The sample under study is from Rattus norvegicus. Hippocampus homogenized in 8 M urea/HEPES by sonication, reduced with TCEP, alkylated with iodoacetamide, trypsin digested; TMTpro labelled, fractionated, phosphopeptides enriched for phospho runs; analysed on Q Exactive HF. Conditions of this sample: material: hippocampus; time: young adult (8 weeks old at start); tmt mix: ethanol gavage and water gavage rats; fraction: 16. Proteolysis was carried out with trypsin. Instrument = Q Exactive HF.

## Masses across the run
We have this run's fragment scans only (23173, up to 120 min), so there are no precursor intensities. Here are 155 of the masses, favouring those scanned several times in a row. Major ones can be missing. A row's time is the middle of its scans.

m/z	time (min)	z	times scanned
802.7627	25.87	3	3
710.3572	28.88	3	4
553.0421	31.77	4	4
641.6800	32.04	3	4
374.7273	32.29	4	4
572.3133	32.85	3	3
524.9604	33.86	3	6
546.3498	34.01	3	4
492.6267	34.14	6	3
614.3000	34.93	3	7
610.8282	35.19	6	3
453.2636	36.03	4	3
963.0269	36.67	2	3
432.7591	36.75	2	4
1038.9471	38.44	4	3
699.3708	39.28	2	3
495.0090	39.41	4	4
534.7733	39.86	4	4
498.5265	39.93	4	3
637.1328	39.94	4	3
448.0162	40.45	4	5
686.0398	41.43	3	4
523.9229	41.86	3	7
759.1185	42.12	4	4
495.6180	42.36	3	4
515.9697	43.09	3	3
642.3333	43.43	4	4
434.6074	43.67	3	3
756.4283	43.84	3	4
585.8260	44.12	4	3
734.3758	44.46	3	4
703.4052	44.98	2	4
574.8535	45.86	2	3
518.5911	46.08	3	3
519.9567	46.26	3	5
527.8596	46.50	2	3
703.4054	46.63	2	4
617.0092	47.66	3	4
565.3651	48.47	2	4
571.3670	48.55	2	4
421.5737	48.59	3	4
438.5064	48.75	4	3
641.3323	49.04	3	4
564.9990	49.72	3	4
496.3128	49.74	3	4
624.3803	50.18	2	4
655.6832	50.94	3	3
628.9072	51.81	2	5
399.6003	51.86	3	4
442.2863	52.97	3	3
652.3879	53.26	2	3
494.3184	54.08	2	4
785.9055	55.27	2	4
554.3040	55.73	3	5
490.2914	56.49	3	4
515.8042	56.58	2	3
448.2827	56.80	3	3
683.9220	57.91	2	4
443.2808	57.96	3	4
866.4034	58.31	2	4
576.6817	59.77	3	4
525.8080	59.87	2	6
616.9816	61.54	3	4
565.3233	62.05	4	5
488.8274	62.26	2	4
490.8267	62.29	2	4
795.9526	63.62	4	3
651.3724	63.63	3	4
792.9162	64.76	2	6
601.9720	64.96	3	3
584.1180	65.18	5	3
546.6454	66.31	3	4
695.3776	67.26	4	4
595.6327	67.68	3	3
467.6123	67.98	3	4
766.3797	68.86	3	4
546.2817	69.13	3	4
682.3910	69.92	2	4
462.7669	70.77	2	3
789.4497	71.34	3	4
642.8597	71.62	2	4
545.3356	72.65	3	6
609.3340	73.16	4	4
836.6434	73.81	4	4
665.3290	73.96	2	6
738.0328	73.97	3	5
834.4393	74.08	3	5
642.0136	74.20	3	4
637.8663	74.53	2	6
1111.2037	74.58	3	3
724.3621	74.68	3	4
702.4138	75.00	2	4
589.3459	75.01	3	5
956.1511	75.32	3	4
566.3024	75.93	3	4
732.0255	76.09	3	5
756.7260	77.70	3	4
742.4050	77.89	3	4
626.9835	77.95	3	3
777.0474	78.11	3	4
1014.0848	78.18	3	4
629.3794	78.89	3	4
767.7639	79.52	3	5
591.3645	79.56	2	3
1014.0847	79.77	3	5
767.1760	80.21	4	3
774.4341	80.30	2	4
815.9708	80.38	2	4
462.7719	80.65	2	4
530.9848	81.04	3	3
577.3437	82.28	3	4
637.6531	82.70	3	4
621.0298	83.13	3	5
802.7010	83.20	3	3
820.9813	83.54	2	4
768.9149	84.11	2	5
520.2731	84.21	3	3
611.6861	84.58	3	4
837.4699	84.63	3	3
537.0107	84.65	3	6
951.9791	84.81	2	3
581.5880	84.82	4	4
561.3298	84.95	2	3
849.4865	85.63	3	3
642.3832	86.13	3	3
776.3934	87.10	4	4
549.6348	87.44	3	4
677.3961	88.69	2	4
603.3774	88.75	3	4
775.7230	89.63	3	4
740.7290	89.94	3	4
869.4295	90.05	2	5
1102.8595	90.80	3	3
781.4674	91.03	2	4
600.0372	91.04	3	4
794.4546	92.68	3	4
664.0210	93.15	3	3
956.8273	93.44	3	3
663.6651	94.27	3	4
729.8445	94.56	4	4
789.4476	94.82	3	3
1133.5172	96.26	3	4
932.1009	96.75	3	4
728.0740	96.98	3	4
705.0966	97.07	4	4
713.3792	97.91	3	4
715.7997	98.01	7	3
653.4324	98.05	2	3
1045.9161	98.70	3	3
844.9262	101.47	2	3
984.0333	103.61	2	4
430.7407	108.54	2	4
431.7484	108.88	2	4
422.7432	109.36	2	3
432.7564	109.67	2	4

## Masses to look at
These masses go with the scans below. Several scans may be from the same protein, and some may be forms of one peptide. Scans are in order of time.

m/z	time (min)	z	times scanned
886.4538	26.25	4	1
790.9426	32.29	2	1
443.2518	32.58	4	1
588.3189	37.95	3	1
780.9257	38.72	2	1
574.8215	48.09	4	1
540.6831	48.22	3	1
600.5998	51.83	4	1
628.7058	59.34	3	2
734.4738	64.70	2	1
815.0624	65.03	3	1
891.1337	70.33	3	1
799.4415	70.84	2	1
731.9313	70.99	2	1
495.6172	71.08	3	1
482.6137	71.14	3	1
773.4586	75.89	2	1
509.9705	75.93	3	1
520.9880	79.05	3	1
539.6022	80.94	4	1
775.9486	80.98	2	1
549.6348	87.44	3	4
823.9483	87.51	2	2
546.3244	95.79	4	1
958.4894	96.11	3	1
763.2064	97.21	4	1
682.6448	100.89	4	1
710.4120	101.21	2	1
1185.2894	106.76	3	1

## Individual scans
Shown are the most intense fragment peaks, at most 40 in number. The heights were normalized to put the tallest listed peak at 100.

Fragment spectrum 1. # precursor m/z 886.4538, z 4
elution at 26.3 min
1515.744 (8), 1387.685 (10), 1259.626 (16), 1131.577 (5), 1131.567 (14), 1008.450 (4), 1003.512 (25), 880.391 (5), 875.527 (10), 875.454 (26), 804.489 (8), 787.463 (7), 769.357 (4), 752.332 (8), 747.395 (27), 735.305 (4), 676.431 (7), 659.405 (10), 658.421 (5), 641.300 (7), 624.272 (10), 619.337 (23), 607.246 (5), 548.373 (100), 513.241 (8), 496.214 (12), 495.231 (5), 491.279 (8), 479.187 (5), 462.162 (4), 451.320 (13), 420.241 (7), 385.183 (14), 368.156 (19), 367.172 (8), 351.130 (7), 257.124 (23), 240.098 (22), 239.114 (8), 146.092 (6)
Peak identities: 451.32 (y1 +K[TMTpro]) | 548.37 (y2 +P) | 676.43 (y3 +Q) | 804.49 (y4 +Q) | 875.53 (y5 +A) | 420.24 (b1 +[TMTpro]-D) | 491.28 (b2 +A) | 619.34 (b3 +Q) | 747.40 (b4 +Q) | 875.45 (b5 +Q) | 1003.51 (b6 +Q) | 1131.57 (b7 +Q) | 1259.63 (b8 +Q) | 1387.69 (b9 +Q) | 1515.74 (b10 +Q) | 658.42 (y3-H2O) | 659.41 (y3-NH3) | 787.46 (y4-NH3) | 257.12 (internal QQ) | 385.18 (internal QQQ) | 513.24 (internal QQQQ)
Match: [TMTpro]-DAQQQQQQQQQQQQQQQQQAQQPK[TMTpro]
Assignment confidence: firm
From: Cyclin-K (Ccnk, A1L1L5)

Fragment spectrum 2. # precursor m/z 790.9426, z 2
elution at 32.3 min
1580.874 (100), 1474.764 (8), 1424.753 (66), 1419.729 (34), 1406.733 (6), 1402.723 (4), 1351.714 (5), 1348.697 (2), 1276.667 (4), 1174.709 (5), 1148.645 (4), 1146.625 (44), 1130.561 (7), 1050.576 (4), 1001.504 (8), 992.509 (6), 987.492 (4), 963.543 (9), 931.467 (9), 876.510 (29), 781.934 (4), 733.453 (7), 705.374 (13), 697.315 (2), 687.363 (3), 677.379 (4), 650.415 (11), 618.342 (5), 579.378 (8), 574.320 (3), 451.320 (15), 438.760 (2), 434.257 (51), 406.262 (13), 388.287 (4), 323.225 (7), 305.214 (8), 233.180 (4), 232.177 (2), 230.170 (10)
Peak identities: 451.32 (y1 +K[TMTpro]) | 579.38 (y2 +Q) | 650.42 (y3 +A) | 876.51 (y5 +PE) | 438.76 (y5++) | 963.54 (y6 +S) | 1050.58 (y7 +S) | 574.32 (y8++ +P) | 434.26 (b1 +[TMTpro]-E) | 618.34 (b3 +PS) | 705.37 (b4 +S) | 931.47 (b6 +PE) | 1130.56 (b8 +AQ) | 687.36 (b4-H2O) | 406.26 (a1) | 677.38 (a4) | 781.93 (prec-H2O++) | 1580.87 (prec) | 305.21 (cleaved tag)
Match: [TMTpro]-EPSSPEAQK[TMTpro]
Assignment confidence: firm
From: F-box protein 41 (Fbxo41, A0A0G2K9A9)

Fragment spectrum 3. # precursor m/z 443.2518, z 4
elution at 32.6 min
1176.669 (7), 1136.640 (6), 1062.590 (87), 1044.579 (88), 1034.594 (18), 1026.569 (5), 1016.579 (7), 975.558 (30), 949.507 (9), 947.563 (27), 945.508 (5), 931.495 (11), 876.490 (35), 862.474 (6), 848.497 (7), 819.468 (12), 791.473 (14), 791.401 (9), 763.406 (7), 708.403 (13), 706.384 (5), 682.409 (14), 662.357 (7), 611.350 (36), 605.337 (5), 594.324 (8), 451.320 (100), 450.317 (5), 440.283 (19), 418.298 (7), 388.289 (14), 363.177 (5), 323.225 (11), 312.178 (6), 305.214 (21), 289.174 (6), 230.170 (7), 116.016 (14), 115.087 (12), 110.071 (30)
Peak identities: 451.32 (y1 +K[TMTpro]) | 611.35 (y2 +C[Carbamidomethyl]) | 708.40 (y3 +P) | 418.30 (b1 +[TMTpro]-L) | 682.41 (b3 +TY) | 819.47 (b4 +H) | 876.49 (b5 +G) | 975.56 (b6 +V) | 1062.59 (b7 +S) | 594.32 (y2-NH3) | 1044.58 (b7-H2O) | 791.47 (a4) | 848.50 (a5) | 947.56 (a6) | 1034.59 (a7) | 110.07 (immonium H) | 305.21 (cleaved tag)
Match: [TMTpro]-LTYHGVSPC[Carbamidomethyl]K[TMTpro]
Assignment confidence: firm
From: E3 ubiquitin-protein ligase RNF14 (Rnf14, A6J3G1)

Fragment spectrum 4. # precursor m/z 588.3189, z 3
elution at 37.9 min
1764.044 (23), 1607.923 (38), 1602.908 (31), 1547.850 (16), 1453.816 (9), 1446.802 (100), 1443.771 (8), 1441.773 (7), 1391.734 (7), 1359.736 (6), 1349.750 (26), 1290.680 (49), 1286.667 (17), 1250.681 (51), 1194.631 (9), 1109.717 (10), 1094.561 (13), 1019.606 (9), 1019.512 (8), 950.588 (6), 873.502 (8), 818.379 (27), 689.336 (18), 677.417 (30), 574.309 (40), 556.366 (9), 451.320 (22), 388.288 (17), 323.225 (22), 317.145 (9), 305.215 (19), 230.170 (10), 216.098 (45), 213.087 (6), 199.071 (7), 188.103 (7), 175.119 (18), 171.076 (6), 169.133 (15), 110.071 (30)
Peak identities: 175.12 (y1 +R) | 574.31 (y4 +WNV) | 689.34 (y5 +D) | 818.38 (y6 +E) | 1250.68 (y7 +K[TMTpro]) | 1349.75 (y8 +V) | 1446.80 (y9 +P) | 1547.85 (y10 +T) | 216.10 (b2 +TN) | 317.15 (b3 +T) | 199.07 (b2-NH3) | 188.10 (a2) | 873.50 (internal PVK[TMTpro]ED) | 305.22 (cleaved tag)
Match: TNTPVK[TMTpro]EDWNVR
Assignment confidence: firm
From: General transcription factor II-I (Gtf2i, Q5U2Y1)

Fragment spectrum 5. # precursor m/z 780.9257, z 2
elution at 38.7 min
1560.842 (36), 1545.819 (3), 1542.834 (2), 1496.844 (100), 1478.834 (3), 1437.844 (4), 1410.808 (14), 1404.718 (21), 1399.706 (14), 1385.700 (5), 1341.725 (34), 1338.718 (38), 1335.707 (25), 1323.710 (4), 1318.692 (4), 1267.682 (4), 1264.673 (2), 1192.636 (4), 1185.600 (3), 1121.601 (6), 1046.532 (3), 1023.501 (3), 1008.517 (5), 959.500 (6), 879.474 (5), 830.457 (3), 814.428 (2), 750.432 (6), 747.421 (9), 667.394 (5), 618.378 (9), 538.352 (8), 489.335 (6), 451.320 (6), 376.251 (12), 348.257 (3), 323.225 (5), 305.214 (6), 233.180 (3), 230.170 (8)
Peak identities: 451.32 (y1 +K[TMTpro]) | 538.35 (y2 +S) | 667.39 (y3 +E) | 814.43 (y4 +M[Oxidation]) | 1185.60 (y7 +LEE) | 376.25 (b1 +[TMTpro]-A) | 489.34 (b2 +L) | 618.38 (b3 +E) | 747.42 (b4 +E) | 1023.50 (b6 +M[Oxidation]E) | 750.43 (y4-CH4SO) | 879.47 (y5-CH4SO) | 1008.52 (y6-CH4SO) | 1121.60 (y7-CH4SO) | 830.46 (b5-CH4SO) | 959.50 (b6-CH4SO) | 1046.53 (b7-CH4SO) | 348.26 (a1) | 1560.84 (prec) | 305.21 (cleaved tag)
Match: [TMTpro]-ALEEM[Oxidation]ESK[TMTpro]
Assignment confidence: good
From: E3 ubiquitin-protein ligase RNF14 (Rnf14, A6J3G1)

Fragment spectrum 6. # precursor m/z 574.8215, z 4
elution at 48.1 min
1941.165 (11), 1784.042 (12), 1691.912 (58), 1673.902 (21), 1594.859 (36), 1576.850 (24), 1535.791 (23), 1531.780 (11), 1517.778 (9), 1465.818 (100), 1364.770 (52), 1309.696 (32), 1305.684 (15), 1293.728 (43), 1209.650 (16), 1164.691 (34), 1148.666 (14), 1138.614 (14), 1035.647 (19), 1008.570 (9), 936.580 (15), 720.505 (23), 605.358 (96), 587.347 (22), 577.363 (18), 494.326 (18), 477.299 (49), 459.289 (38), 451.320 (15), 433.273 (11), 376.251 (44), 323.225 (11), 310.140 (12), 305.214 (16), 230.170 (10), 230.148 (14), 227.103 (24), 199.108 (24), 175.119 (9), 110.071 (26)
Peak identities: 175.12 (y1 +R) | 720.51 (y3 +LK[TMTpro]) | 936.58 (y5 +TD) | 1035.65 (y6 +V) | 1164.69 (y7 +E) | 1293.73 (y8 +E) | 1364.77 (y9 +A) | 1465.82 (y10 +T) | 1594.86 (y11 +E) | 1691.91 (y12 +P) | 376.25 (b1 +[TMTpro]-A) | 477.30 (b2 +T) | 605.36 (b3 +Q) | 1576.85 (y11-H2O) | 1673.90 (y12-H2O) | 459.29 (b2-H2O) | 587.35 (b3-H2O) | 577.36 (a3) | 199.11 (internal PE-CO) | 227.10 (internal PE) | 305.21 (cleaved tag)
Match: [TMTpro]-ATQPETAEEVTDLK[TMTpro]R
Assignment confidence: firm
From: Shootin-1 (Shtn1, A0MZ67)

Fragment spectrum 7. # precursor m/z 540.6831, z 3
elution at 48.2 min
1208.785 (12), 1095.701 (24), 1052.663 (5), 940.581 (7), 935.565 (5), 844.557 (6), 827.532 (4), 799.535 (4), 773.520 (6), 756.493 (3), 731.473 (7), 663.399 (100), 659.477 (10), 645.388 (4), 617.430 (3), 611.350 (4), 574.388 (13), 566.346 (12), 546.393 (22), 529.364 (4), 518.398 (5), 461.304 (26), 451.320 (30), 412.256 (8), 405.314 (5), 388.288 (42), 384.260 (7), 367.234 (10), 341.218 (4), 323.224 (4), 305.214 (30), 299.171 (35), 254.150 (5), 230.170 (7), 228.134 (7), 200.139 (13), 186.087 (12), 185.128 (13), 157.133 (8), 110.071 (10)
Peak identities: 451.32 (y1 +K[TMTpro]) | 566.35 (y2 +D) | 663.40 (y3 +P) | 1095.70 (y4 +K[TMTpro]) | 1208.79 (y5 +L) | 185.13 (b2 +IA) | 299.17 (b3 +N) | 412.26 (b4 +L) | 645.39 (y3-H2O) | 157.13 (a2) | 384.26 (a4) | 186.09 (internal AN) | 200.14 (internal NL-CO) | 228.13 (internal NL) | 341.22 (internal NLL) | 518.40 (internal LK[TMTpro]-CO) | 546.39 (internal LK[TMTpro]) | 659.48 (internal LLK[TMTpro]) | 773.52 (internal NLLK[TMTpro]) | 305.21 (cleaved tag)
Match: IANLLK[TMTpro]PDK[TMTpro]
Assignment confidence: firm
From: Retinol-binding protein 1 (Rbp1, P02696)

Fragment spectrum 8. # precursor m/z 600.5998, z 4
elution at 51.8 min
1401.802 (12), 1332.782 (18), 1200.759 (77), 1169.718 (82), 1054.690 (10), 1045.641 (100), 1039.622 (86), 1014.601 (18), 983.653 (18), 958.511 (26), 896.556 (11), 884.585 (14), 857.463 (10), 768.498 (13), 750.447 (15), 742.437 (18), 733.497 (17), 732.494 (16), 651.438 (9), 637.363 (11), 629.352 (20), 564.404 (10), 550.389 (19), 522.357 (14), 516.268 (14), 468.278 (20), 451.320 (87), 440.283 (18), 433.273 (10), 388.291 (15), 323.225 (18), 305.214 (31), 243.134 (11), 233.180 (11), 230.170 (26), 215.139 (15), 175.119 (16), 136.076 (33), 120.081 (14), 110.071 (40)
Peak identities: 451.32 (y1 +K[TMTpro]) | 550.39 (y2 +V) | 651.44 (y3 +T) | 884.59 (b2 +[TMTpro]-K[TMTpro]F) | 983.65 (b3 +V) | 1054.69 (b4 +A) | 1169.72 (b5 +D) | 1332.78 (b6 +Y) | 1401.80 (b7-H2O) | 120.08 (immonium F) | 136.08 (immonium Y) | 305.21 (cleaved tag)
Match: [TMTpro]-K[TMTpro]FVADYSQSNTVK[TMTpro]
Assignment confidence: firm
From: Solute carrier family 25 member 44 (Slc25a44, A6J675)

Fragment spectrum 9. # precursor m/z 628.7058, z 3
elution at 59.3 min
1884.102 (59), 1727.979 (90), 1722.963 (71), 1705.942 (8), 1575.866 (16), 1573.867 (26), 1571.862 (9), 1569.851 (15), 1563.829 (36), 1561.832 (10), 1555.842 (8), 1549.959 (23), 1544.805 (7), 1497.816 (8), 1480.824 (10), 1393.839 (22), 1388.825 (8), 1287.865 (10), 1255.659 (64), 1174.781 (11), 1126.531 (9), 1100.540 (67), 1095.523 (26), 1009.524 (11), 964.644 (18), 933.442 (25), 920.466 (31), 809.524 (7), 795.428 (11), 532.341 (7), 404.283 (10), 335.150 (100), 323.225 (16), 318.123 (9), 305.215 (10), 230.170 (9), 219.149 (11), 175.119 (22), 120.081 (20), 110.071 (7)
Peak identities: 175.12 (y1 +R) | 335.15 (y2 +C[Carbamidomethyl]) | 920.47 (y7) | 1480.82 (y9 +QK[TMTpro]) | 404.28 (b1 +[TMTpro]-V) | 532.34 (b2 +Q) | 964.64 (b3 +K[TMTpro]) | 1174.78 (b5 +PI) | 1287.87 (b6 +I) | 1549.96 (b8 +FD) | 318.12 (y2-NH3) | 1884.10 (prec) | 120.08 (immonium F) | 305.22 (cleaved tag)
Match: [TMTpro]-VQK[TMTpro]PIIFDC[Carbamidomethyl]R
Assignment confidence: firm
From: Prohibitin 1 (Phb1, P67779)

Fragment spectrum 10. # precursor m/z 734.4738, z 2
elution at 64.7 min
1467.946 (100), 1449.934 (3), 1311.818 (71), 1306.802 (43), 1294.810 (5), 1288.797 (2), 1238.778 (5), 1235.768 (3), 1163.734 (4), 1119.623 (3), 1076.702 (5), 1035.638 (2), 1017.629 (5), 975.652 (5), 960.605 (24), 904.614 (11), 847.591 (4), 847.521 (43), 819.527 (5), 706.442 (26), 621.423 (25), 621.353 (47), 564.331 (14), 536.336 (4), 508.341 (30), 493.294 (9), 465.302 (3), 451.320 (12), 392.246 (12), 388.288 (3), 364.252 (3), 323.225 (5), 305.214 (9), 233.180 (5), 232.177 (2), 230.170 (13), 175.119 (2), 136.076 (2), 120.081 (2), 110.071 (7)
Peak identities: 451.32 (y1 +K[TMTpro]) | 508.34 (y2 +G) | 621.42 (y3 +I) | 847.59 (y5 +LI) | 904.61 (y6 +G) | 975.65 (y7 +A) | 1076.70 (y8 +T) | 392.25 (b1 +[TMTpro]-S) | 493.29 (b2 +T) | 564.33 (b3 +A) | 621.35 (b4 +G) | 847.52 (b6 +LI) | 960.61 (b7 +I) | 1017.63 (b8 +G) | 364.25 (a1) | 465.30 (a2) | 536.34 (a3) | 819.53 (a6) | 1467.95 (prec) | 305.21 (cleaved tag)
Match: [TMTpro]-STAGLIIGK[TMTpro]
Assignment confidence: firm
From: NOVA alternative splicing regulator 2 (Nova2, F1M4H5)

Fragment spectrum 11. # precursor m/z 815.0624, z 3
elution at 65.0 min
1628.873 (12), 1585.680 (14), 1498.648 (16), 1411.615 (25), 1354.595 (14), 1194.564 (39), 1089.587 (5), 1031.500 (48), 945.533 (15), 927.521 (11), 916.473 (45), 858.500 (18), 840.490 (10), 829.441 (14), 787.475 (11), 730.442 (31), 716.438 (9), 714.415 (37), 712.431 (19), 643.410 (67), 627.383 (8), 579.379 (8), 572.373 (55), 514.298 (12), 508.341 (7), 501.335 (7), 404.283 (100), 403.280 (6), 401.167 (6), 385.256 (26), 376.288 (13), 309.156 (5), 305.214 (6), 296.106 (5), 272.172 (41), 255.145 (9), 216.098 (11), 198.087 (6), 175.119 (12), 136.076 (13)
Peak identities: 175.12 (y1 +R) | 272.17 (y2 +P) | 385.26 (y3 +L) | 514.30 (y4 +E) | 627.38 (y5 +L) | 714.42 (y6 +S) | 829.44 (y7 +D) | 916.47 (y8 +S) | 1031.50 (y9 +D) | 1194.56 (y10 +Y) | 1354.60 (y11 +C[Carbamidomethyl]) | 1411.62 (y12 +G) | 1498.65 (y13 +S) | 1585.68 (y14 +S) | 404.28 (b1 +[TMTpro]-V) | 501.34 (b2 +P) | 572.37 (b3 +A) | 643.41 (b4 +A) | 730.44 (b5 +S) | 858.50 (b6 +Q) | 945.53 (b7 +S) | 1089.59 (b9 +SG) | 255.15 (y2-NH3) | 712.43 (b5-H2O) | 840.49 (b6-H2O) | 927.52 (b7-H2O) | 376.29 (a1) | 198.09 (internal SQ-H2O) | 216.10 (internal SQ) | 136.08 (immonium Y) | 305.21 (cleaved tag)
Match: [TMTpro]-VPAASQSSGC[Carbamidomethyl]YDSDSLELPR
Assignment confidence: firm
From: F-box protein 41 (Fbxo41, A0A0G2K9A9)

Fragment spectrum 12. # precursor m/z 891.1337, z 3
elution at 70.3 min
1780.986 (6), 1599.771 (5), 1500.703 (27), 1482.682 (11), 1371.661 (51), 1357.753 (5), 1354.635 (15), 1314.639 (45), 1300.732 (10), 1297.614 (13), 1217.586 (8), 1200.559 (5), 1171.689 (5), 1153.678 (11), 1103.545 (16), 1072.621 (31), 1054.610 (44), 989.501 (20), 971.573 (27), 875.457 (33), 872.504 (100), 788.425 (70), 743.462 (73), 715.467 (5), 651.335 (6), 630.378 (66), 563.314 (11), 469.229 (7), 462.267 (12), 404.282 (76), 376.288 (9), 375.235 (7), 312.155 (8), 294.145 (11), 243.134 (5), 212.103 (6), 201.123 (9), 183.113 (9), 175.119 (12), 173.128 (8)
Peak identities: 175.12 (y1 +R) | 375.24 (y3 +TV) | 462.27 (y4 +S) | 563.31 (y5 +T) | 788.43 (y7 +PQ) | 875.46 (y8 +S) | 989.50 (y9 +N) | 1103.55 (y10 +N) | 1217.59 (y11 +N) | 1314.64 (y12 +P) | 1371.66 (y13 +G) | 1500.70 (y14 +E) | 1599.77 (y15 +V) | 404.28 (b1 +[TMTpro]-V) | 630.38 (b3 +PE) | 743.46 (b4 +I) | 872.50 (b5 +E) | 971.57 (b6 +V) | 1072.62 (b7 +T) | 1171.69 (b8 +V) | 1300.73 (b9 +E) | 1357.75 (b10 +G) | 1200.56 (y11-NH3) | 1297.61 (y12-NH3) | 1354.64 (y13-NH3) | 1482.68 (y14-H2O) | 1054.61 (b7-H2O) | 1153.68 (b8-H2O) | 376.29 (a1) | 715.47 (a4) | 173.13 (internal VT-CO) | 183.11 (internal VT-H2O) | 201.12 (internal VT) | 212.10 (internal PN) | 243.13 (internal EI) | 469.23 (internal PEIE)
Match: [TMTpro]-VPEIEVTVEGPNNNSPQTSTVR
Assignment confidence: firm
From: General transcription factor II-I (Gtf2i, Q5U2Y1)

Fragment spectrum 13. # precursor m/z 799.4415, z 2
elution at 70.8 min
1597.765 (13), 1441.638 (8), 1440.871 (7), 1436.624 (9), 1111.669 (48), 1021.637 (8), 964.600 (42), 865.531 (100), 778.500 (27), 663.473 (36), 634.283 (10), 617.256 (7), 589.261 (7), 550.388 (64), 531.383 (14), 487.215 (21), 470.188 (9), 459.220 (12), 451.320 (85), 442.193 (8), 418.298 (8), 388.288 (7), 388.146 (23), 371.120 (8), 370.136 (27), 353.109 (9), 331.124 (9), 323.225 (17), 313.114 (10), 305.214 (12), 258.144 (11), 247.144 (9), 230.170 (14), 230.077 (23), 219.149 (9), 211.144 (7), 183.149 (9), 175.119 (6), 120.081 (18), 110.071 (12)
Peak identities: 451.32 (y1 +K[TMTpro]) | 550.39 (y2 +V) | 663.47 (y3 +I) | 778.50 (y4 +D) | 865.53 (y5 +S) | 964.60 (y6 +V) | 1111.67 (y7 +F) | 230.08 (b2 +ND) | 331.12 (b3 +T) | 388.15 (b4 +G) | 487.22 (b5 +V) | 634.28 (b6 +F) | 313.11 (b3-H2O) | 370.14 (b4-H2O) | 371.12 (b4-NH3) | 470.19 (b5-NH3) | 617.26 (b6-NH3) | 459.22 (a5) | 219.15 (internal VF-CO) | 247.14 (internal VF) | 258.14 (internal TGV) | 120.08 (immonium F) | 305.21 (cleaved tag)
Match: NDTGVFVSDIVK[TMTpro]
Assignment confidence: firm
From: Multiple PDZ domain protein (Mpdz, O55164)

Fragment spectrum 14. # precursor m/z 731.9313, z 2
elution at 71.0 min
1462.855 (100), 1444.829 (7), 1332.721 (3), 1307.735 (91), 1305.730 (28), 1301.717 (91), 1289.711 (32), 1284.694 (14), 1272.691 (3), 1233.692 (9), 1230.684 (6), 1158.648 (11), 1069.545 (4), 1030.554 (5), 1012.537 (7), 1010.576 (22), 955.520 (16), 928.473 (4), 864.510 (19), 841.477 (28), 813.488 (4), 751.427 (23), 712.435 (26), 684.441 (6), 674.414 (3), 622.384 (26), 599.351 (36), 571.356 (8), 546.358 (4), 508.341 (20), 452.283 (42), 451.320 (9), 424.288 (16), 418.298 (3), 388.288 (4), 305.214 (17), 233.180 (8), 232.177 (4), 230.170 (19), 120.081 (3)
Peak identities: 451.32 (y1 +K[TMTpro]) | 508.34 (y2 +G) | 622.38 (y3 +N) | 751.43 (y4 +E) | 864.51 (y5 +L) | 452.28 (b1 +[TMTpro]-F) | 599.35 (b2 +F) | 712.44 (b3 +L) | 841.48 (b4 +E) | 955.52 (b5 +N) | 1012.54 (b6 +G) | 424.29 (a1) | 571.36 (a2) | 684.44 (a3) | 813.49 (a4) | 1462.86 (prec) | 120.08 (immonium F) | 305.21 (cleaved tag)
Match: [TMTpro]-FFLENGK[TMTpro]
Assignment confidence: firm
From: Synaptic vesicle glycoprotein 2A (Sv2a, Q02563)

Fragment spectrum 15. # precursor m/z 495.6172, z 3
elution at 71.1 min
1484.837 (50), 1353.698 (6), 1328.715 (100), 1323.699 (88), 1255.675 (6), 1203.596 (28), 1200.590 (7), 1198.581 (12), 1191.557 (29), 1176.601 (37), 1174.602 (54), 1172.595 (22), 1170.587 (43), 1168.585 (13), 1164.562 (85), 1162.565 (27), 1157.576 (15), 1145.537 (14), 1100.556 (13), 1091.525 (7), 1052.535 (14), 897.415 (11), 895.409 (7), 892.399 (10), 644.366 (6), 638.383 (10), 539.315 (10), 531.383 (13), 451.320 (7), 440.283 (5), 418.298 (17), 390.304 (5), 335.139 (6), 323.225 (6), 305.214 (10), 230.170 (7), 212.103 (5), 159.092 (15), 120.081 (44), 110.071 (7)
Peak identities: none made
Match: not identified

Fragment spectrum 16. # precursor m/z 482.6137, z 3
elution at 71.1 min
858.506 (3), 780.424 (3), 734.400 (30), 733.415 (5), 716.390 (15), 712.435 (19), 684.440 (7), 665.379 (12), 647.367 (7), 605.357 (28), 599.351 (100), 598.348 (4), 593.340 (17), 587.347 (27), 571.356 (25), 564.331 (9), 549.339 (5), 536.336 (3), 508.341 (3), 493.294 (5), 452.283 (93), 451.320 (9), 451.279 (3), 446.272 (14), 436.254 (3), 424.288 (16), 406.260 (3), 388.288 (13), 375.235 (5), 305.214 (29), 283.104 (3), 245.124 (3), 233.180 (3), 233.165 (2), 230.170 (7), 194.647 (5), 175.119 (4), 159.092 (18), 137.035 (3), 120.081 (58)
Against scan 14, the neutral mass is about 17.03 Da lighter. Shared peaks include scan 14's b1, b2, b3, y1 and y2. Moved by the same mass: that scan's y3 to 605.36, y4 to 734.40.
Peak identities: 451.32 (y1 +K[TMTpro]) | 508.34 (y2 +G) | 605.36 (y3 +N[Ammonia-loss]) | 734.40 (y4 +E) | 452.28 (b1 +[TMTpro]-F) | 599.35 (b2 +F) | 712.44 (b3 +L) | 587.35 (y3-H2O) | 716.39 (y4-H2O) | 424.29 (a1) | 571.36 (a2) | 684.44 (a3) | 120.08 (immonium F) | 305.21 (cleaved tag)
Match: [TMTpro]-FFLEN[Ammonia-loss]GK[TMTpro]
Assignment confidence: fair
From: Synaptic vesicle glycoprotein 2A (Sv2a, Q02563), if the peptide is right

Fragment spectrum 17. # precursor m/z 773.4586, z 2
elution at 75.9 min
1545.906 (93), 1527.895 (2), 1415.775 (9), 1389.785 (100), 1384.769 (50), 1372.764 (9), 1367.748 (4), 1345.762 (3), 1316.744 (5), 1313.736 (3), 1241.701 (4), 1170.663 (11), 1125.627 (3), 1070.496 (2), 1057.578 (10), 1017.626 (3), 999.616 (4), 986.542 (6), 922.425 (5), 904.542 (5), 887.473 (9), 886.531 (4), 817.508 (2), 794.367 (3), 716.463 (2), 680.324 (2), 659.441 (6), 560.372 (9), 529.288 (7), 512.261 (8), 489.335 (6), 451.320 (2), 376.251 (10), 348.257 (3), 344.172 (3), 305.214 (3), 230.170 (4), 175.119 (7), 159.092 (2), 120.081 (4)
Peak identities: 175.12 (y1 +R) | 529.29 (y4 +PAW) | 887.47 (y8) | 986.54 (y9 +V) | 1057.58 (y10 +A) | 1170.66 (y11 +L) | 376.25 (b1 +[TMTpro]-A) | 489.34 (b2 +L) | 560.37 (b3 +A) | 659.44 (b4 +V) | 716.46 (b5 +G) | 817.51 (b6 +T) | 904.54 (b7 +S) | 1017.63 (b8 +I) | 344.17 (y2-NH3) | 512.26 (y4-NH3) | 886.53 (b7-H2O) | 999.62 (b8-H2O) | 348.26 (a1) | 1545.91 (prec) | 159.09 (immonium W) | 305.21 (cleaved tag)
Match: [TMTpro]-ALAVGTSIPAWR
Assignment confidence: firm
From: Family with sequence similarity 171, member A2 (Fam171a2, D3ZT47)

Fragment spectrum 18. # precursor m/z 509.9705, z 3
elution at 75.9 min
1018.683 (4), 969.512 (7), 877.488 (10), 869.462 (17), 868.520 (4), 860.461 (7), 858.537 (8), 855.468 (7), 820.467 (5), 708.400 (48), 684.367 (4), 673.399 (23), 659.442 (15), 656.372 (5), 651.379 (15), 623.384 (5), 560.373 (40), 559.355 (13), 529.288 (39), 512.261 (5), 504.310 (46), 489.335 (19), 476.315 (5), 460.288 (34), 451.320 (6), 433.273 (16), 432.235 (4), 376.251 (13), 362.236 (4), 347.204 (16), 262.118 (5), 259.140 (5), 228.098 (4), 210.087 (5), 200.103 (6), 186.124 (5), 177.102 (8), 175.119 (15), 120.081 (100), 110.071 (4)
Relative to scan 17, the neutral mass is about 18.01 Da lighter. Shared peaks include that scan's b1, b2, b3, b4, y1 and y4. Moved by the same mass: scan 17's y8 to 869.46.
Peak identities: 175.12 (y1 +R) | 432.24 (y3 +AW) | 529.29 (y4 +P) | 869.46 (y8) | 376.25 (b1 +[TMTpro]-A) | 489.34 (b2 +L) | 560.37 (b3 +A) | 659.44 (b4 +V) | 512.26 (y4-NH3) | 868.52 (b7-H2O) | 210.09 (internal GT[Dehydrated]S-H2O) | 228.10 (internal GT[Dehydrated]S)
Match: [TMTpro]-ALAVGT[Dehydrated]SIPAWR
Assignment confidence: tentative
Next best: [TMTpro]-ALAVGTS[Dehydrated]IPAWR - speculative
Same sequence; the site is what is uncertain.
From: Family with sequence similarity 171, member A2 (Fam171a2, D3ZT47)

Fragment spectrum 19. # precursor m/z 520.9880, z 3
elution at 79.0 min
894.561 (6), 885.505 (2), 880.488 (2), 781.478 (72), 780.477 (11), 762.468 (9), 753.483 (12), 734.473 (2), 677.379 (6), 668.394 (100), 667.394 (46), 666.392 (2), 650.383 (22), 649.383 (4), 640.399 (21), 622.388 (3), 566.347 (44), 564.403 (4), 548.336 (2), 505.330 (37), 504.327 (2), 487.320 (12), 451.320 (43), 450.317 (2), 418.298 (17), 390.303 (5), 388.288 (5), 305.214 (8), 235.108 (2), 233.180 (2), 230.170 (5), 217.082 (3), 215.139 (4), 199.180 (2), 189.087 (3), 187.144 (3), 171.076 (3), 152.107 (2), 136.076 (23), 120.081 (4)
Peak identities: 451.32 (y1 +K[TMTpro]) | 566.35 (y2 +D) | 667.39 (y3 +T) | 780.48 (y4 +L) | 418.30 (b1 +[TMTpro]-I) | 505.33 (b2 +S) | 668.39 (b3 +Y) | 781.48 (b4 +L) | 894.56 (b5 +L) | 548.34 (y2-H2O) | 649.38 (y3-H2O) | 762.47 (y4-H2O) | 487.32 (b2-H2O) | 650.38 (b3-H2O) | 390.30 (a1) | 640.40 (a3) | 753.48 (a4) | 187.14 (internal LT-CO) | 189.09 (internal TD-CO) | 215.14 (internal LT) | 217.08 (internal TD) | 136.08 (immonium Y) | 305.21 (cleaved tag)
Match: [TMTpro]-ISYLLTDK[TMTpro]
Assignment confidence: firm
From: Phospholipid-transporting ATPase (Atp9a, A0A8I6GI47)

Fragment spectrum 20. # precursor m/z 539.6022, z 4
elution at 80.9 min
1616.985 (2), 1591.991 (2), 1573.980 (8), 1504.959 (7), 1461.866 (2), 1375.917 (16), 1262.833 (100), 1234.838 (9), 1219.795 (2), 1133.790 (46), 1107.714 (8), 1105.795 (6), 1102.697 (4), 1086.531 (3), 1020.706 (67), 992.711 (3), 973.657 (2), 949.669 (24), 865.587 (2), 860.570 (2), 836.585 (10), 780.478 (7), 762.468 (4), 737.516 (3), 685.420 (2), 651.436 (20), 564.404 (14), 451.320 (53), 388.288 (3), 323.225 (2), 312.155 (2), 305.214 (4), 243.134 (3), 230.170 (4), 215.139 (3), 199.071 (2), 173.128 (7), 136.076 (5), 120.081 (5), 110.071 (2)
Peak identities: 451.32 (y1 +K[TMTpro]) | 564.40 (y2 +L) | 651.44 (y3 +S) | 780.48 (y4 +E) | 737.52 (b1 +[TMTpro]-K[TMTpro]) | 836.59 (b2 +V) | 949.67 (b3 +L) | 1020.71 (b4 +A) | 1133.79 (b5 +I) | 1262.83 (b6 +E) | 1375.92 (b7 +L) | 1504.96 (b8 +E) | 1591.99 (b9 +S) | 762.47 (y4-H2O) | 1573.98 (b9-H2O) | 992.71 (a4) | 1105.80 (a5) | 1234.84 (a6) | 215.14 (internal IE-CO) | 243.13 (internal IE) | 305.21 (cleaved tag)
Match: [TMTpro]-K[TMTpro]VLAIELESLK[TMTpro]
Assignment confidence: firm
From: Shootin-1 (Shtn1, A0MZ67)

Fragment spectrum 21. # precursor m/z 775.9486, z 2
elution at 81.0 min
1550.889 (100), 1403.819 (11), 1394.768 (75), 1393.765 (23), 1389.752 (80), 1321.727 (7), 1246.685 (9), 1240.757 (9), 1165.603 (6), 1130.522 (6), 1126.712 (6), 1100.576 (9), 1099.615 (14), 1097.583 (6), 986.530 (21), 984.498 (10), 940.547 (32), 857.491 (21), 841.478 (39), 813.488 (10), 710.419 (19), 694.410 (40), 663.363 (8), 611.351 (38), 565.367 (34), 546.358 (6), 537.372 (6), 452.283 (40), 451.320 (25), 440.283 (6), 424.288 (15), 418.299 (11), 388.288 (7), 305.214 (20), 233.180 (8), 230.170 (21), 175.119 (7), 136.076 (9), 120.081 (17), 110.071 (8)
Peak identities: 451.32 (y1 +K[TMTpro]) | 611.35 (y2 +C[Carbamidomethyl]) | 710.42 (y3 +V) | 857.49 (y4 +F) | 986.53 (y5 +E) | 1099.62 (y6 +I) | 452.28 (b1 +[TMTpro]-F) | 565.37 (b2 +I) | 694.41 (b3 +E) | 841.48 (b4 +F) | 940.55 (b5 +V) | 1100.58 (b6 +C[Carbamidomethyl]) | 424.29 (a1) | 537.37 (a2) | 813.49 (a4) | 1550.89 (prec) | 120.08 (immonium F) | 305.21 (cleaved tag)
Match: [TMTpro]-FIEFVC[Carbamidomethyl]K[TMTpro]
Assignment confidence: firm
From: E3 ubiquitin-protein ligase HACE1 (Hace1, D3ZBM7)

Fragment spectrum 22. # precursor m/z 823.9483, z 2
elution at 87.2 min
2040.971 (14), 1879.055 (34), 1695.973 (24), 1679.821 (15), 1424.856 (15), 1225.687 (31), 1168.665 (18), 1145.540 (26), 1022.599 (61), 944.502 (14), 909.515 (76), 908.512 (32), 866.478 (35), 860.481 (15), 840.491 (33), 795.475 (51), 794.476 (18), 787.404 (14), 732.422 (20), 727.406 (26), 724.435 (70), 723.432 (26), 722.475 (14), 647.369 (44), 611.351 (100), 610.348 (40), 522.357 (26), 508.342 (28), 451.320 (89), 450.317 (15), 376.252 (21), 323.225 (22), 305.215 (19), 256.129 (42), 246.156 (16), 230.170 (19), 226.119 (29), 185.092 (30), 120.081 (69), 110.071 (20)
Peak identities: 451.32 (y1 +K[TMTpro]) | 611.35 (y2 +C[Carbamidomethyl]) | 724.44 (y3 +L) | 795.48 (y4 +A) | 909.52 (y5 +N) | 1022.60 (y6 +L) | 185.09 (b2-H2O) | 256.13 (b3-H2O) | 120.08 (immonium F) | 305.22 (cleaved tag)
Match: TTAFGFLNALC[Carbamidomethyl]K[TMTpro]
Assignment confidence: firm
From: Synaptic vesicle glycoprotein 2A (Sv2a, Q02563)

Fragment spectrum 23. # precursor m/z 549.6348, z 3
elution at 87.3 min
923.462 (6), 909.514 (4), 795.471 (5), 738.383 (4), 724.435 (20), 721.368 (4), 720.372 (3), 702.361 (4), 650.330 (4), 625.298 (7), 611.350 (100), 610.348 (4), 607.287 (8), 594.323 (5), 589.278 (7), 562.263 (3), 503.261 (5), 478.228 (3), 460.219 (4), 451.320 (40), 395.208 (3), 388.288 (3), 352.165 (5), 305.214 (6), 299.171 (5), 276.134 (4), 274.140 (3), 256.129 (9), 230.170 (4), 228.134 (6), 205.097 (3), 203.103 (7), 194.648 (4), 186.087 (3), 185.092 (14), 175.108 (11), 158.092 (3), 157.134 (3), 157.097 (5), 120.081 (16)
Same neutral mass as scan 22, in a different charge state and at about the same time. Recurring here: that scan's y1, y2, y3, y4 and y5.
Peak identities: 451.32 (y1 +K[TMTpro]) | 611.35 (y2 +C[Carbamidomethyl]) | 724.44 (y3 +L) | 795.47 (y4 +A) | 909.51 (y5 +N) | 203.10 (b2 +TT) | 274.14 (b3 +A) | 478.23 (b5 +FG) | 625.30 (b6 +F) | 738.38 (b7 +L) | 923.46 (b9 +NA) | 594.32 (y2-NH3) | 185.09 (b2-H2O) | 256.13 (b3-H2O) | 460.22 (b5-H2O) | 607.29 (b6-H2O) | 720.37 (b7-H2O) | 175.11 (a2) | 158.09 (internal NA-CO) | 186.09 (internal NA) | 205.10 (internal FG) | 228.13 (internal LN) | 276.13 (internal AFG) | 299.17 (internal LNA) | 352.17 (internal FGF) | 120.08 (immonium F) | 305.21 (cleaved tag)
Match: TTAFGFLNALC[Carbamidomethyl]K[TMTpro]
Assignment confidence: firm
From: Synaptic vesicle glycoprotein 2A (Sv2a, Q02563)

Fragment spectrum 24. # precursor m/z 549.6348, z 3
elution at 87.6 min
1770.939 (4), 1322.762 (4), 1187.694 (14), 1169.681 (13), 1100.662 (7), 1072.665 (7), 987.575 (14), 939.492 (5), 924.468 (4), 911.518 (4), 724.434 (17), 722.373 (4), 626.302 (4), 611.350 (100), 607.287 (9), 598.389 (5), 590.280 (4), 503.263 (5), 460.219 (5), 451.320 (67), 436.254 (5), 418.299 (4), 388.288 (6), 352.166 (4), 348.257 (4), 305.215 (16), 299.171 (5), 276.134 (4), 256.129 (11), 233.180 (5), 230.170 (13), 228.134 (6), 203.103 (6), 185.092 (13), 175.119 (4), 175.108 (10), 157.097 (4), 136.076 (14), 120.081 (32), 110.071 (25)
The same precursor as scan 23 and at about the same time. The peaks in common include that scan's b2, y1, y2 and y3.
Peak identities: 451.32 (y1 +K[TMTpro]) | 611.35 (y2 +C[Carbamidomethyl]) | 724.43 (y3 +L) | 203.10 (b2 +TT) | 185.09 (b2-H2O) | 256.13 (b3-H2O) | 460.22 (b5-H2O) | 607.29 (b6-H2O) | 175.11 (a2) | 228.13 (internal LN) | 276.13 (internal AFG) | 299.17 (internal LNA) | 352.17 (internal FGF) | 120.08 (immonium F) | 305.22 (cleaved tag)
Match: TTAFGFLNALC[Carbamidomethyl]K[TMTpro]
Assignment confidence: good
From: Synaptic vesicle glycoprotein 2A (Sv2a, Q02563)

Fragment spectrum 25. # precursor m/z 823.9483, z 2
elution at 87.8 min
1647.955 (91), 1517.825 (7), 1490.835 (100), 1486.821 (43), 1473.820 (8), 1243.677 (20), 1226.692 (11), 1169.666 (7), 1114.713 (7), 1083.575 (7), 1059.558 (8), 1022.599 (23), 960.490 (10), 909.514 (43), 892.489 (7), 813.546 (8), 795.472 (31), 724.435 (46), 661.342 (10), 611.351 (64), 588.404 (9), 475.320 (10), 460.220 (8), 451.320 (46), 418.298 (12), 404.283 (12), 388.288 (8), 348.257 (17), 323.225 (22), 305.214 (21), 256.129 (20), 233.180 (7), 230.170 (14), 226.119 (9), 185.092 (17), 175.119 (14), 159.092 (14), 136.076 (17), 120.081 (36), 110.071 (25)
Same precursor as scan 22. Shared peaks include that scan's y1, y2, y3, y4, y5 and y6.
Peak identities: 451.32 (y1 +K[TMTpro]) | 611.35 (y2 +C[Carbamidomethyl]) | 724.44 (y3 +L) | 795.47 (y4 +A) | 909.51 (y5 +N) | 1022.60 (y6 +L) | 1169.67 (y7 +F) | 1226.69 (y8 +G) | 892.49 (y5-NH3) | 185.09 (b2-H2O) | 256.13 (b3-H2O) | 460.22 (b5-H2O) | 120.08 (immonium F) | 305.21 (cleaved tag)
Match: TTAFGFLNALC[Carbamidomethyl]K[TMTpro]
Assignment confidence: firm
From: Synaptic vesicle glycoprotein 2A (Sv2a, Q02563)

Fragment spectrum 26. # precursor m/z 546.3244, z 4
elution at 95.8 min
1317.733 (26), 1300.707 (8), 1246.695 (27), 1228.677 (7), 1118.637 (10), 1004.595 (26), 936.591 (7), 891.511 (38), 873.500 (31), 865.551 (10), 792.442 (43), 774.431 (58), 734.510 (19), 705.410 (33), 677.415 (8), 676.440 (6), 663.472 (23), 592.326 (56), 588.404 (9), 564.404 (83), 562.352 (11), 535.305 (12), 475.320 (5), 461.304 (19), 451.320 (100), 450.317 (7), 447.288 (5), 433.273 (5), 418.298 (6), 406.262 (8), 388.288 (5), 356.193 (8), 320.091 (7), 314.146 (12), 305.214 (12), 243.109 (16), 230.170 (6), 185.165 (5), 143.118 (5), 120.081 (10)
Peak identities: 451.32 (y1 +K[TMTpro]) | 564.40 (y2 +I) | 663.47 (y3 +V) | 734.51 (y4 +A) | 865.55 (y5 +M) | 936.59 (y6 +A) | 406.26 (b1 +[TMTpro]-T) | 535.31 (b2 +E) | 592.33 (b3 +G) | 705.41 (b4 +L) | 792.44 (b5 +S) | 891.51 (b6 +V) | 1004.60 (b7 +L) | 1118.64 (b8 +N) | 1246.70 (b9 +Q) | 1317.73 (b10 +A) | 774.43 (b5-H2O) | 873.50 (b6-H2O) | 1228.68 (b9-H2O) | 1300.71 (b10-NH3) | 677.42 (a4) | 243.11 (internal NQ) | 314.15 (internal NQA) | 356.19 (internal LNQ) | 305.21 (cleaved tag)
Match: [TMTpro]-TEGLSVLNQAMAVIK[TMTpro]
Assignment confidence: firm
From: Eukaryotic translation initiation factor 2 subunit 1 (Eif2s1, P68101)

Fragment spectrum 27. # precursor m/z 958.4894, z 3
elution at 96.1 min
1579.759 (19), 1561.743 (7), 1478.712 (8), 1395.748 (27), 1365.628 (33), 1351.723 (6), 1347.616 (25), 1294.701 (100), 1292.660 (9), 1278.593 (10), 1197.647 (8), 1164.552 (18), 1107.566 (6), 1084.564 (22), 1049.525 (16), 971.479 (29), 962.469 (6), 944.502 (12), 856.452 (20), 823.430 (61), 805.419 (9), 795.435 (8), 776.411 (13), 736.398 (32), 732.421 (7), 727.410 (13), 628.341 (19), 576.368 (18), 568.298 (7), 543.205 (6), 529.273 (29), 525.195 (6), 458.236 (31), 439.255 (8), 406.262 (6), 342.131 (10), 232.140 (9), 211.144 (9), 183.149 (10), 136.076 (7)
Peak identities: 232.14 (y2 +GR) | 458.24 (y4 +PE) | 529.27 (y5 +A) | 628.34 (y6 +V) | 727.41 (y7 +V) | 856.45 (y8 +E) | 971.48 (y9 +D) | 1084.56 (y10 +L) | 1197.65 (y11 +L) | 1294.70 (y12 +P) | 1395.75 (y13 +T) | 406.26 (b1 +[TMTpro]-T) | 576.37 (b3 +GL) | 736.40 (b4 +C[Carbamidomethyl]) | 823.43 (b5 +S) | 1049.53 (b7 +PE) | 1164.55 (b8 +D) | 1278.59 (b9 +N) | 1365.63 (b10 +S) | 1478.71 (b11 +L) | 1579.76 (b12 +T) | 805.42 (b5-H2O) | 1347.62 (b10-H2O) | 1561.74 (b12-H2O) | 795.44 (a5) | 183.15 (internal PL-CO) | 211.14 (internal PL) | 342.13 (internal PED) | 439.26 (internal PLLD) | 543.21 (internal PEDNS) | 568.30 (internal PLLDE)
Match: [TMTpro]-TGLC[Carbamidomethyl]SPEDNSLTPLLDEVVAPEGR
Assignment confidence: firm
From: Family with sequence similarity 171, member A2 (Fam171a2, D3ZT47)

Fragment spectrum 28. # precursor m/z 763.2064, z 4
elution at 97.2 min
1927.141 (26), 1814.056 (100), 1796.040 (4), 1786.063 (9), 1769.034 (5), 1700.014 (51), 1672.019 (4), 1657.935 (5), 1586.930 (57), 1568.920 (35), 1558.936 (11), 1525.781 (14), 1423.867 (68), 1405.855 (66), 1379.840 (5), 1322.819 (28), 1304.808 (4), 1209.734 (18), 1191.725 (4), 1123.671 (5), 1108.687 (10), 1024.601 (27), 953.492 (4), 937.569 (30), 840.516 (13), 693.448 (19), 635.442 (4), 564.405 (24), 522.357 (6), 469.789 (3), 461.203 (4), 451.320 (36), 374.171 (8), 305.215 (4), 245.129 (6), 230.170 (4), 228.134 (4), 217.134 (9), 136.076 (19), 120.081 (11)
Peak identities: 451.32 (y1 +K[TMTpro]) | 564.41 (y2 +L) | 693.45 (y3 +E) | 840.52 (y4 +F) | 937.57 (y5 +P) | 1024.60 (y6 +S) | 1123.67 (y7 +V) | 1108.69 (b4) | 1209.73 (b5 +T) | 1322.82 (b6 +L) | 1423.87 (b7 +T) | 1586.93 (b8 +Y) | 1700.01 (b9 +L) | 1814.06 (b10 +N) | 1927.14 (b11 +I) | 1191.73 (b5-H2O) | 1304.81 (b6-H2O) | 1405.86 (b7-H2O) | 1568.92 (b8-H2O) | 1796.04 (b10-H2O) | 1558.94 (a8) | 1672.02 (a9) | 1786.06 (a10) | 217.13 (internal PF-CO) | 228.13 (internal LN) | 245.13 (internal PF) | 374.17 (internal PFE) | 461.20 (internal SPFE) | 120.08 (immonium F) | 136.08 (immonium Y) | 305.22 (cleaved tag)
Match: [TMTpro]-LK[TMTpro]EETLTYLNIVSPFELK[TMTpro]
Assignment confidence: firm
From: E3 ubiquitin-protein ligase RNF14 (Rnf14, A6J3G1)

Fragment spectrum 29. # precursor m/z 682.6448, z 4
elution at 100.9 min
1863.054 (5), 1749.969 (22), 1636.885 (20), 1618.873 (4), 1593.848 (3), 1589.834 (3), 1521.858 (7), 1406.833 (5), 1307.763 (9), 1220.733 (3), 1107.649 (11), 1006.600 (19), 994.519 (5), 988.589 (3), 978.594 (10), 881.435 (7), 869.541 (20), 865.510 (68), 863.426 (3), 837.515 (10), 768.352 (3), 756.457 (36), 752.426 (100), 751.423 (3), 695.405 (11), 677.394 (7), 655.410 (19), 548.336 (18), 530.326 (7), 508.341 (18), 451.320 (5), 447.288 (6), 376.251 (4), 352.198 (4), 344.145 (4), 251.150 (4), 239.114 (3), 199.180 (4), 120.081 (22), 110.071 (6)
Peak identities: 451.32 (y1 +K[TMTpro]) | 508.34 (y2 +G) | 655.41 (y3 +F) | 756.46 (y4 +T) | 869.54 (y5 +L) | 1006.60 (y6 +H) | 1107.65 (y7 +T) | 1220.73 (y8 +L) | 1307.76 (y9 +S) | 1406.83 (y10 +V) | 1521.86 (y11 +D) | 1636.89 (y12 +D) | 1749.97 (y13 +L) | 1863.05 (y14 +I) | 376.25 (b1 +[TMTpro]-A) | 447.29 (b2 +A) | 548.34 (b3 +T) | 695.41 (b4 +F) | 752.43 (b5 +G) | 865.51 (b6 +L) | 978.59 (b7 +I) | 1618.87 (y12-H2O) | 530.33 (b3-H2O) | 677.39 (b4-H2O) | 837.52 (a6) | 239.11 (internal TH) | 251.15 (internal HL) | 344.15 (internal LDD) | 352.20 (internal LTH) | 110.07 (immonium H) | 120.08 (immonium F)
Match: [TMTpro]-AATFGLILDDVSLTHLTFGK[TMTpro]
Assignment confidence: firm
From: Prohibitin 1 (Phb1, P67779)

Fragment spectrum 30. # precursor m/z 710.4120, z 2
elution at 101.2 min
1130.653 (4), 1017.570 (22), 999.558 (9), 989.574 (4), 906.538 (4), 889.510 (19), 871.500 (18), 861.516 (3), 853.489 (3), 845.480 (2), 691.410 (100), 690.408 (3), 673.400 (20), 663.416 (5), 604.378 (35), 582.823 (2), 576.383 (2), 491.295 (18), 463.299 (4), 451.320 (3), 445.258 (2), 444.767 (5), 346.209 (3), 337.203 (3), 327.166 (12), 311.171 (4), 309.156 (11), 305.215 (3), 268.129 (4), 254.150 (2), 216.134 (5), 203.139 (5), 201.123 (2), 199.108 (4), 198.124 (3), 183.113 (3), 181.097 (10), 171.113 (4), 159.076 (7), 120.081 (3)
Peak identities: 203.14 (y2 +AL) | 491.30 (b1 +[TMTpro]-W) | 604.38 (b2 +L) | 691.41 (b3 +S) | 889.51 (b5 +PT) | 1017.57 (b6 +Q) | 1130.65 (b7 +L) | 673.40 (b3-H2O) | 871.50 (b5-H2O) | 999.56 (b6-H2O) | 463.30 (a1) | 576.38 (a2) | 663.42 (a3) | 861.52 (a5) | 989.57 (a6) | 159.08 (internal SA) | 171.11 (internal PT-CO) | 181.10 (internal PT-H2O) | 183.11 (internal LS-H2O) | 199.11 (internal PT) | 201.12 (internal LS) | 309.16 (internal PTQ-H2O) | 327.17 (internal PTQ) | 305.22 (cleaved tag)
Match: [TMTpro]-WLSPTQLSAL
Assignment confidence: firm
From: E3 ubiquitin-protein ligase RNF14 (Rnf14, A6J3G1)

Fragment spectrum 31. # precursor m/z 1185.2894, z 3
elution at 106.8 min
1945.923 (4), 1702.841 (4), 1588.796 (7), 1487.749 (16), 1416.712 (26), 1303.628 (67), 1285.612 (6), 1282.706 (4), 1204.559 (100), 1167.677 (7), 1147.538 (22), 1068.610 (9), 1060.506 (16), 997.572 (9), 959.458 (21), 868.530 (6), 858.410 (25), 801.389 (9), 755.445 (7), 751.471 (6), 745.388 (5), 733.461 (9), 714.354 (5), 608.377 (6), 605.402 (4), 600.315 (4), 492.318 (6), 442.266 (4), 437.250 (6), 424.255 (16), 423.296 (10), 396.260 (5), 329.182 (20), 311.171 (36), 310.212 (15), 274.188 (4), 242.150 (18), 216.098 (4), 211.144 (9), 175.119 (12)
Peak identities: none made
Match: no confident match

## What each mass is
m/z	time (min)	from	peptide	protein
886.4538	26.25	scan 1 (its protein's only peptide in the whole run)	[TMTpro]-DAQQQQQQQQQQQQQQQQQAQQPK[TMTpro]	Ccnk (rests on one peptide)
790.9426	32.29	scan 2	[TMTpro]-EPSSPEAQK[TMTpro]	Fbxo41
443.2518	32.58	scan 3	[TMTpro]-LTYHGVSPC[Carbamidomethyl]K[TMTpro]	Rnf14
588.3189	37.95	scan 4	TNTPVK[TMTpro]EDWNVR	Gtf2i
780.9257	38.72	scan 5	[TMTpro]-ALEEM[Oxidation]ESK[TMTpro]	Rnf14
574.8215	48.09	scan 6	[TMTpro]-ATQPETAEEVTDLK[TMTpro]R	Shtn1
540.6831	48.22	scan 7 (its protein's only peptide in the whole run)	IANLLK[TMTpro]PDK[TMTpro]	Rbp1 (rests on one peptide)
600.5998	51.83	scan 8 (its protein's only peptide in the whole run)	[TMTpro]-K[TMTpro]FVADYSQSNTVK[TMTpro]	Slc25a44 (rests on one peptide)
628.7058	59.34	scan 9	[TMTpro]-VQK[TMTpro]PIIFDC[Carbamidomethyl]R	Phb1
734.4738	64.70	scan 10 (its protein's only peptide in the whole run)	[TMTpro]-STAGLIIGK[TMTpro]	Nova2 (rests on one peptide)
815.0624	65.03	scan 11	[TMTpro]-VPAASQSSGC[Carbamidomethyl]YDSDSLELPR	Fbxo41
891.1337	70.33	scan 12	[TMTpro]-VPEIEVTVEGPNNNSPQTSTVR	Gtf2i
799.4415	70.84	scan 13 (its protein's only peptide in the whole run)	NDTGVFVSDIVK[TMTpro]	Mpdz (rests on one peptide)
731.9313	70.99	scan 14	[TMTpro]-FFLENGK[TMTpro]	Sv2a
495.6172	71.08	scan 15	unknown	-
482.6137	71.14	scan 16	[TMTpro]-FFLEN[Ammonia-loss]GK[TMTpro] (uncertain)	Sv2a, if the peptide is right
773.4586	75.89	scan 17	[TMTpro]-ALAVGTSIPAWR	Fam171a2
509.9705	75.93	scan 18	[TMTpro]-ALAVGT[Dehydrated]SIPAWR (site uncertain)	Fam171a2
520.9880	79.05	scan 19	[TMTpro]-ISYLLTDK[TMTpro]	Atp9a
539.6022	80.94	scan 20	[TMTpro]-K[TMTpro]VLAIELESLK[TMTpro]	Shtn1
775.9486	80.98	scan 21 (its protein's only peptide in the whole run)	[TMTpro]-FIEFVC[Carbamidomethyl]K[TMTpro]	Hace1 (rests on one peptide)
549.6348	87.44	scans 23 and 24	TTAFGFLNALC[Carbamidomethyl]K[TMTpro]	Sv2a
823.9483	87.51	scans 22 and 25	TTAFGFLNALC[Carbamidomethyl]K[TMTpro]	Sv2a
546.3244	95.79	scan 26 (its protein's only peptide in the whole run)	[TMTpro]-TEGLSVLNQAMAVIK[TMTpro]	Eif2s1 (rests on one peptide)
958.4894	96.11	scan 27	[TMTpro]-TGLC[Carbamidomethyl]SPEDNSLTPLLDEVVAPEGR	Fam171a2
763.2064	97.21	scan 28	[TMTpro]-LK[TMTpro]EETLTYLNIVSPFELK[TMTpro]	Rnf14
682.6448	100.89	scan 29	[TMTpro]-AATFGLILDDVSLTHLTFGK[TMTpro]	Phb1
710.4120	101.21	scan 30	[TMTpro]-WLSPTQLSAL	Rnf14
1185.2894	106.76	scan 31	unknown	-

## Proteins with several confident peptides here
- Scans 2 and 11: 2 peptides of F-box protein 41 (Fbxo41, A0A0G2K9A9). These scans cover residues 405-424 and 835-843 of its 952 residues.
- Scans 3, 5, 28 and 30: 4 peptides of E3 ubiquitin-protein ligase RNF14 (Rnf14, A6J3G1). These scans cover residues 97-106, 130-147, 347-356 and 392-399 of its 479 residues.
- Scans 4 and 12: 2 peptides of General transcription factor II-I (Gtf2i, Q5U2Y1). These scans cover residues 537-548 and 662-683 of its 979 residues.
- Scans 6 and 20: 2 peptides of Shootin-1 (Shtn1, A0MZ67). These scans cover residues 159-169 and 393-407 of its 633 residues.
- Scans 9 and 29: 2 peptides of Prohibitin 1 (Phb1, P67779). These scans cover residues 61-70 and 158-177 of its 272 residues.
- Scans 14, 22, 23, 24 and 25: 2 peptides of Synaptic vesicle glycoprotein 2A (Sv2a, Q02563). These scans cover residues 360-366 and 683-694 of its 742 residues. Scan 16 may belong here too.
- Scans 17, 18 and 27: 2 peptides of Family with sequence similarity 171, member A2 (Fam171a2, D3ZT47). These scans cover residues 243-254 and 735-758 of its 822 residues.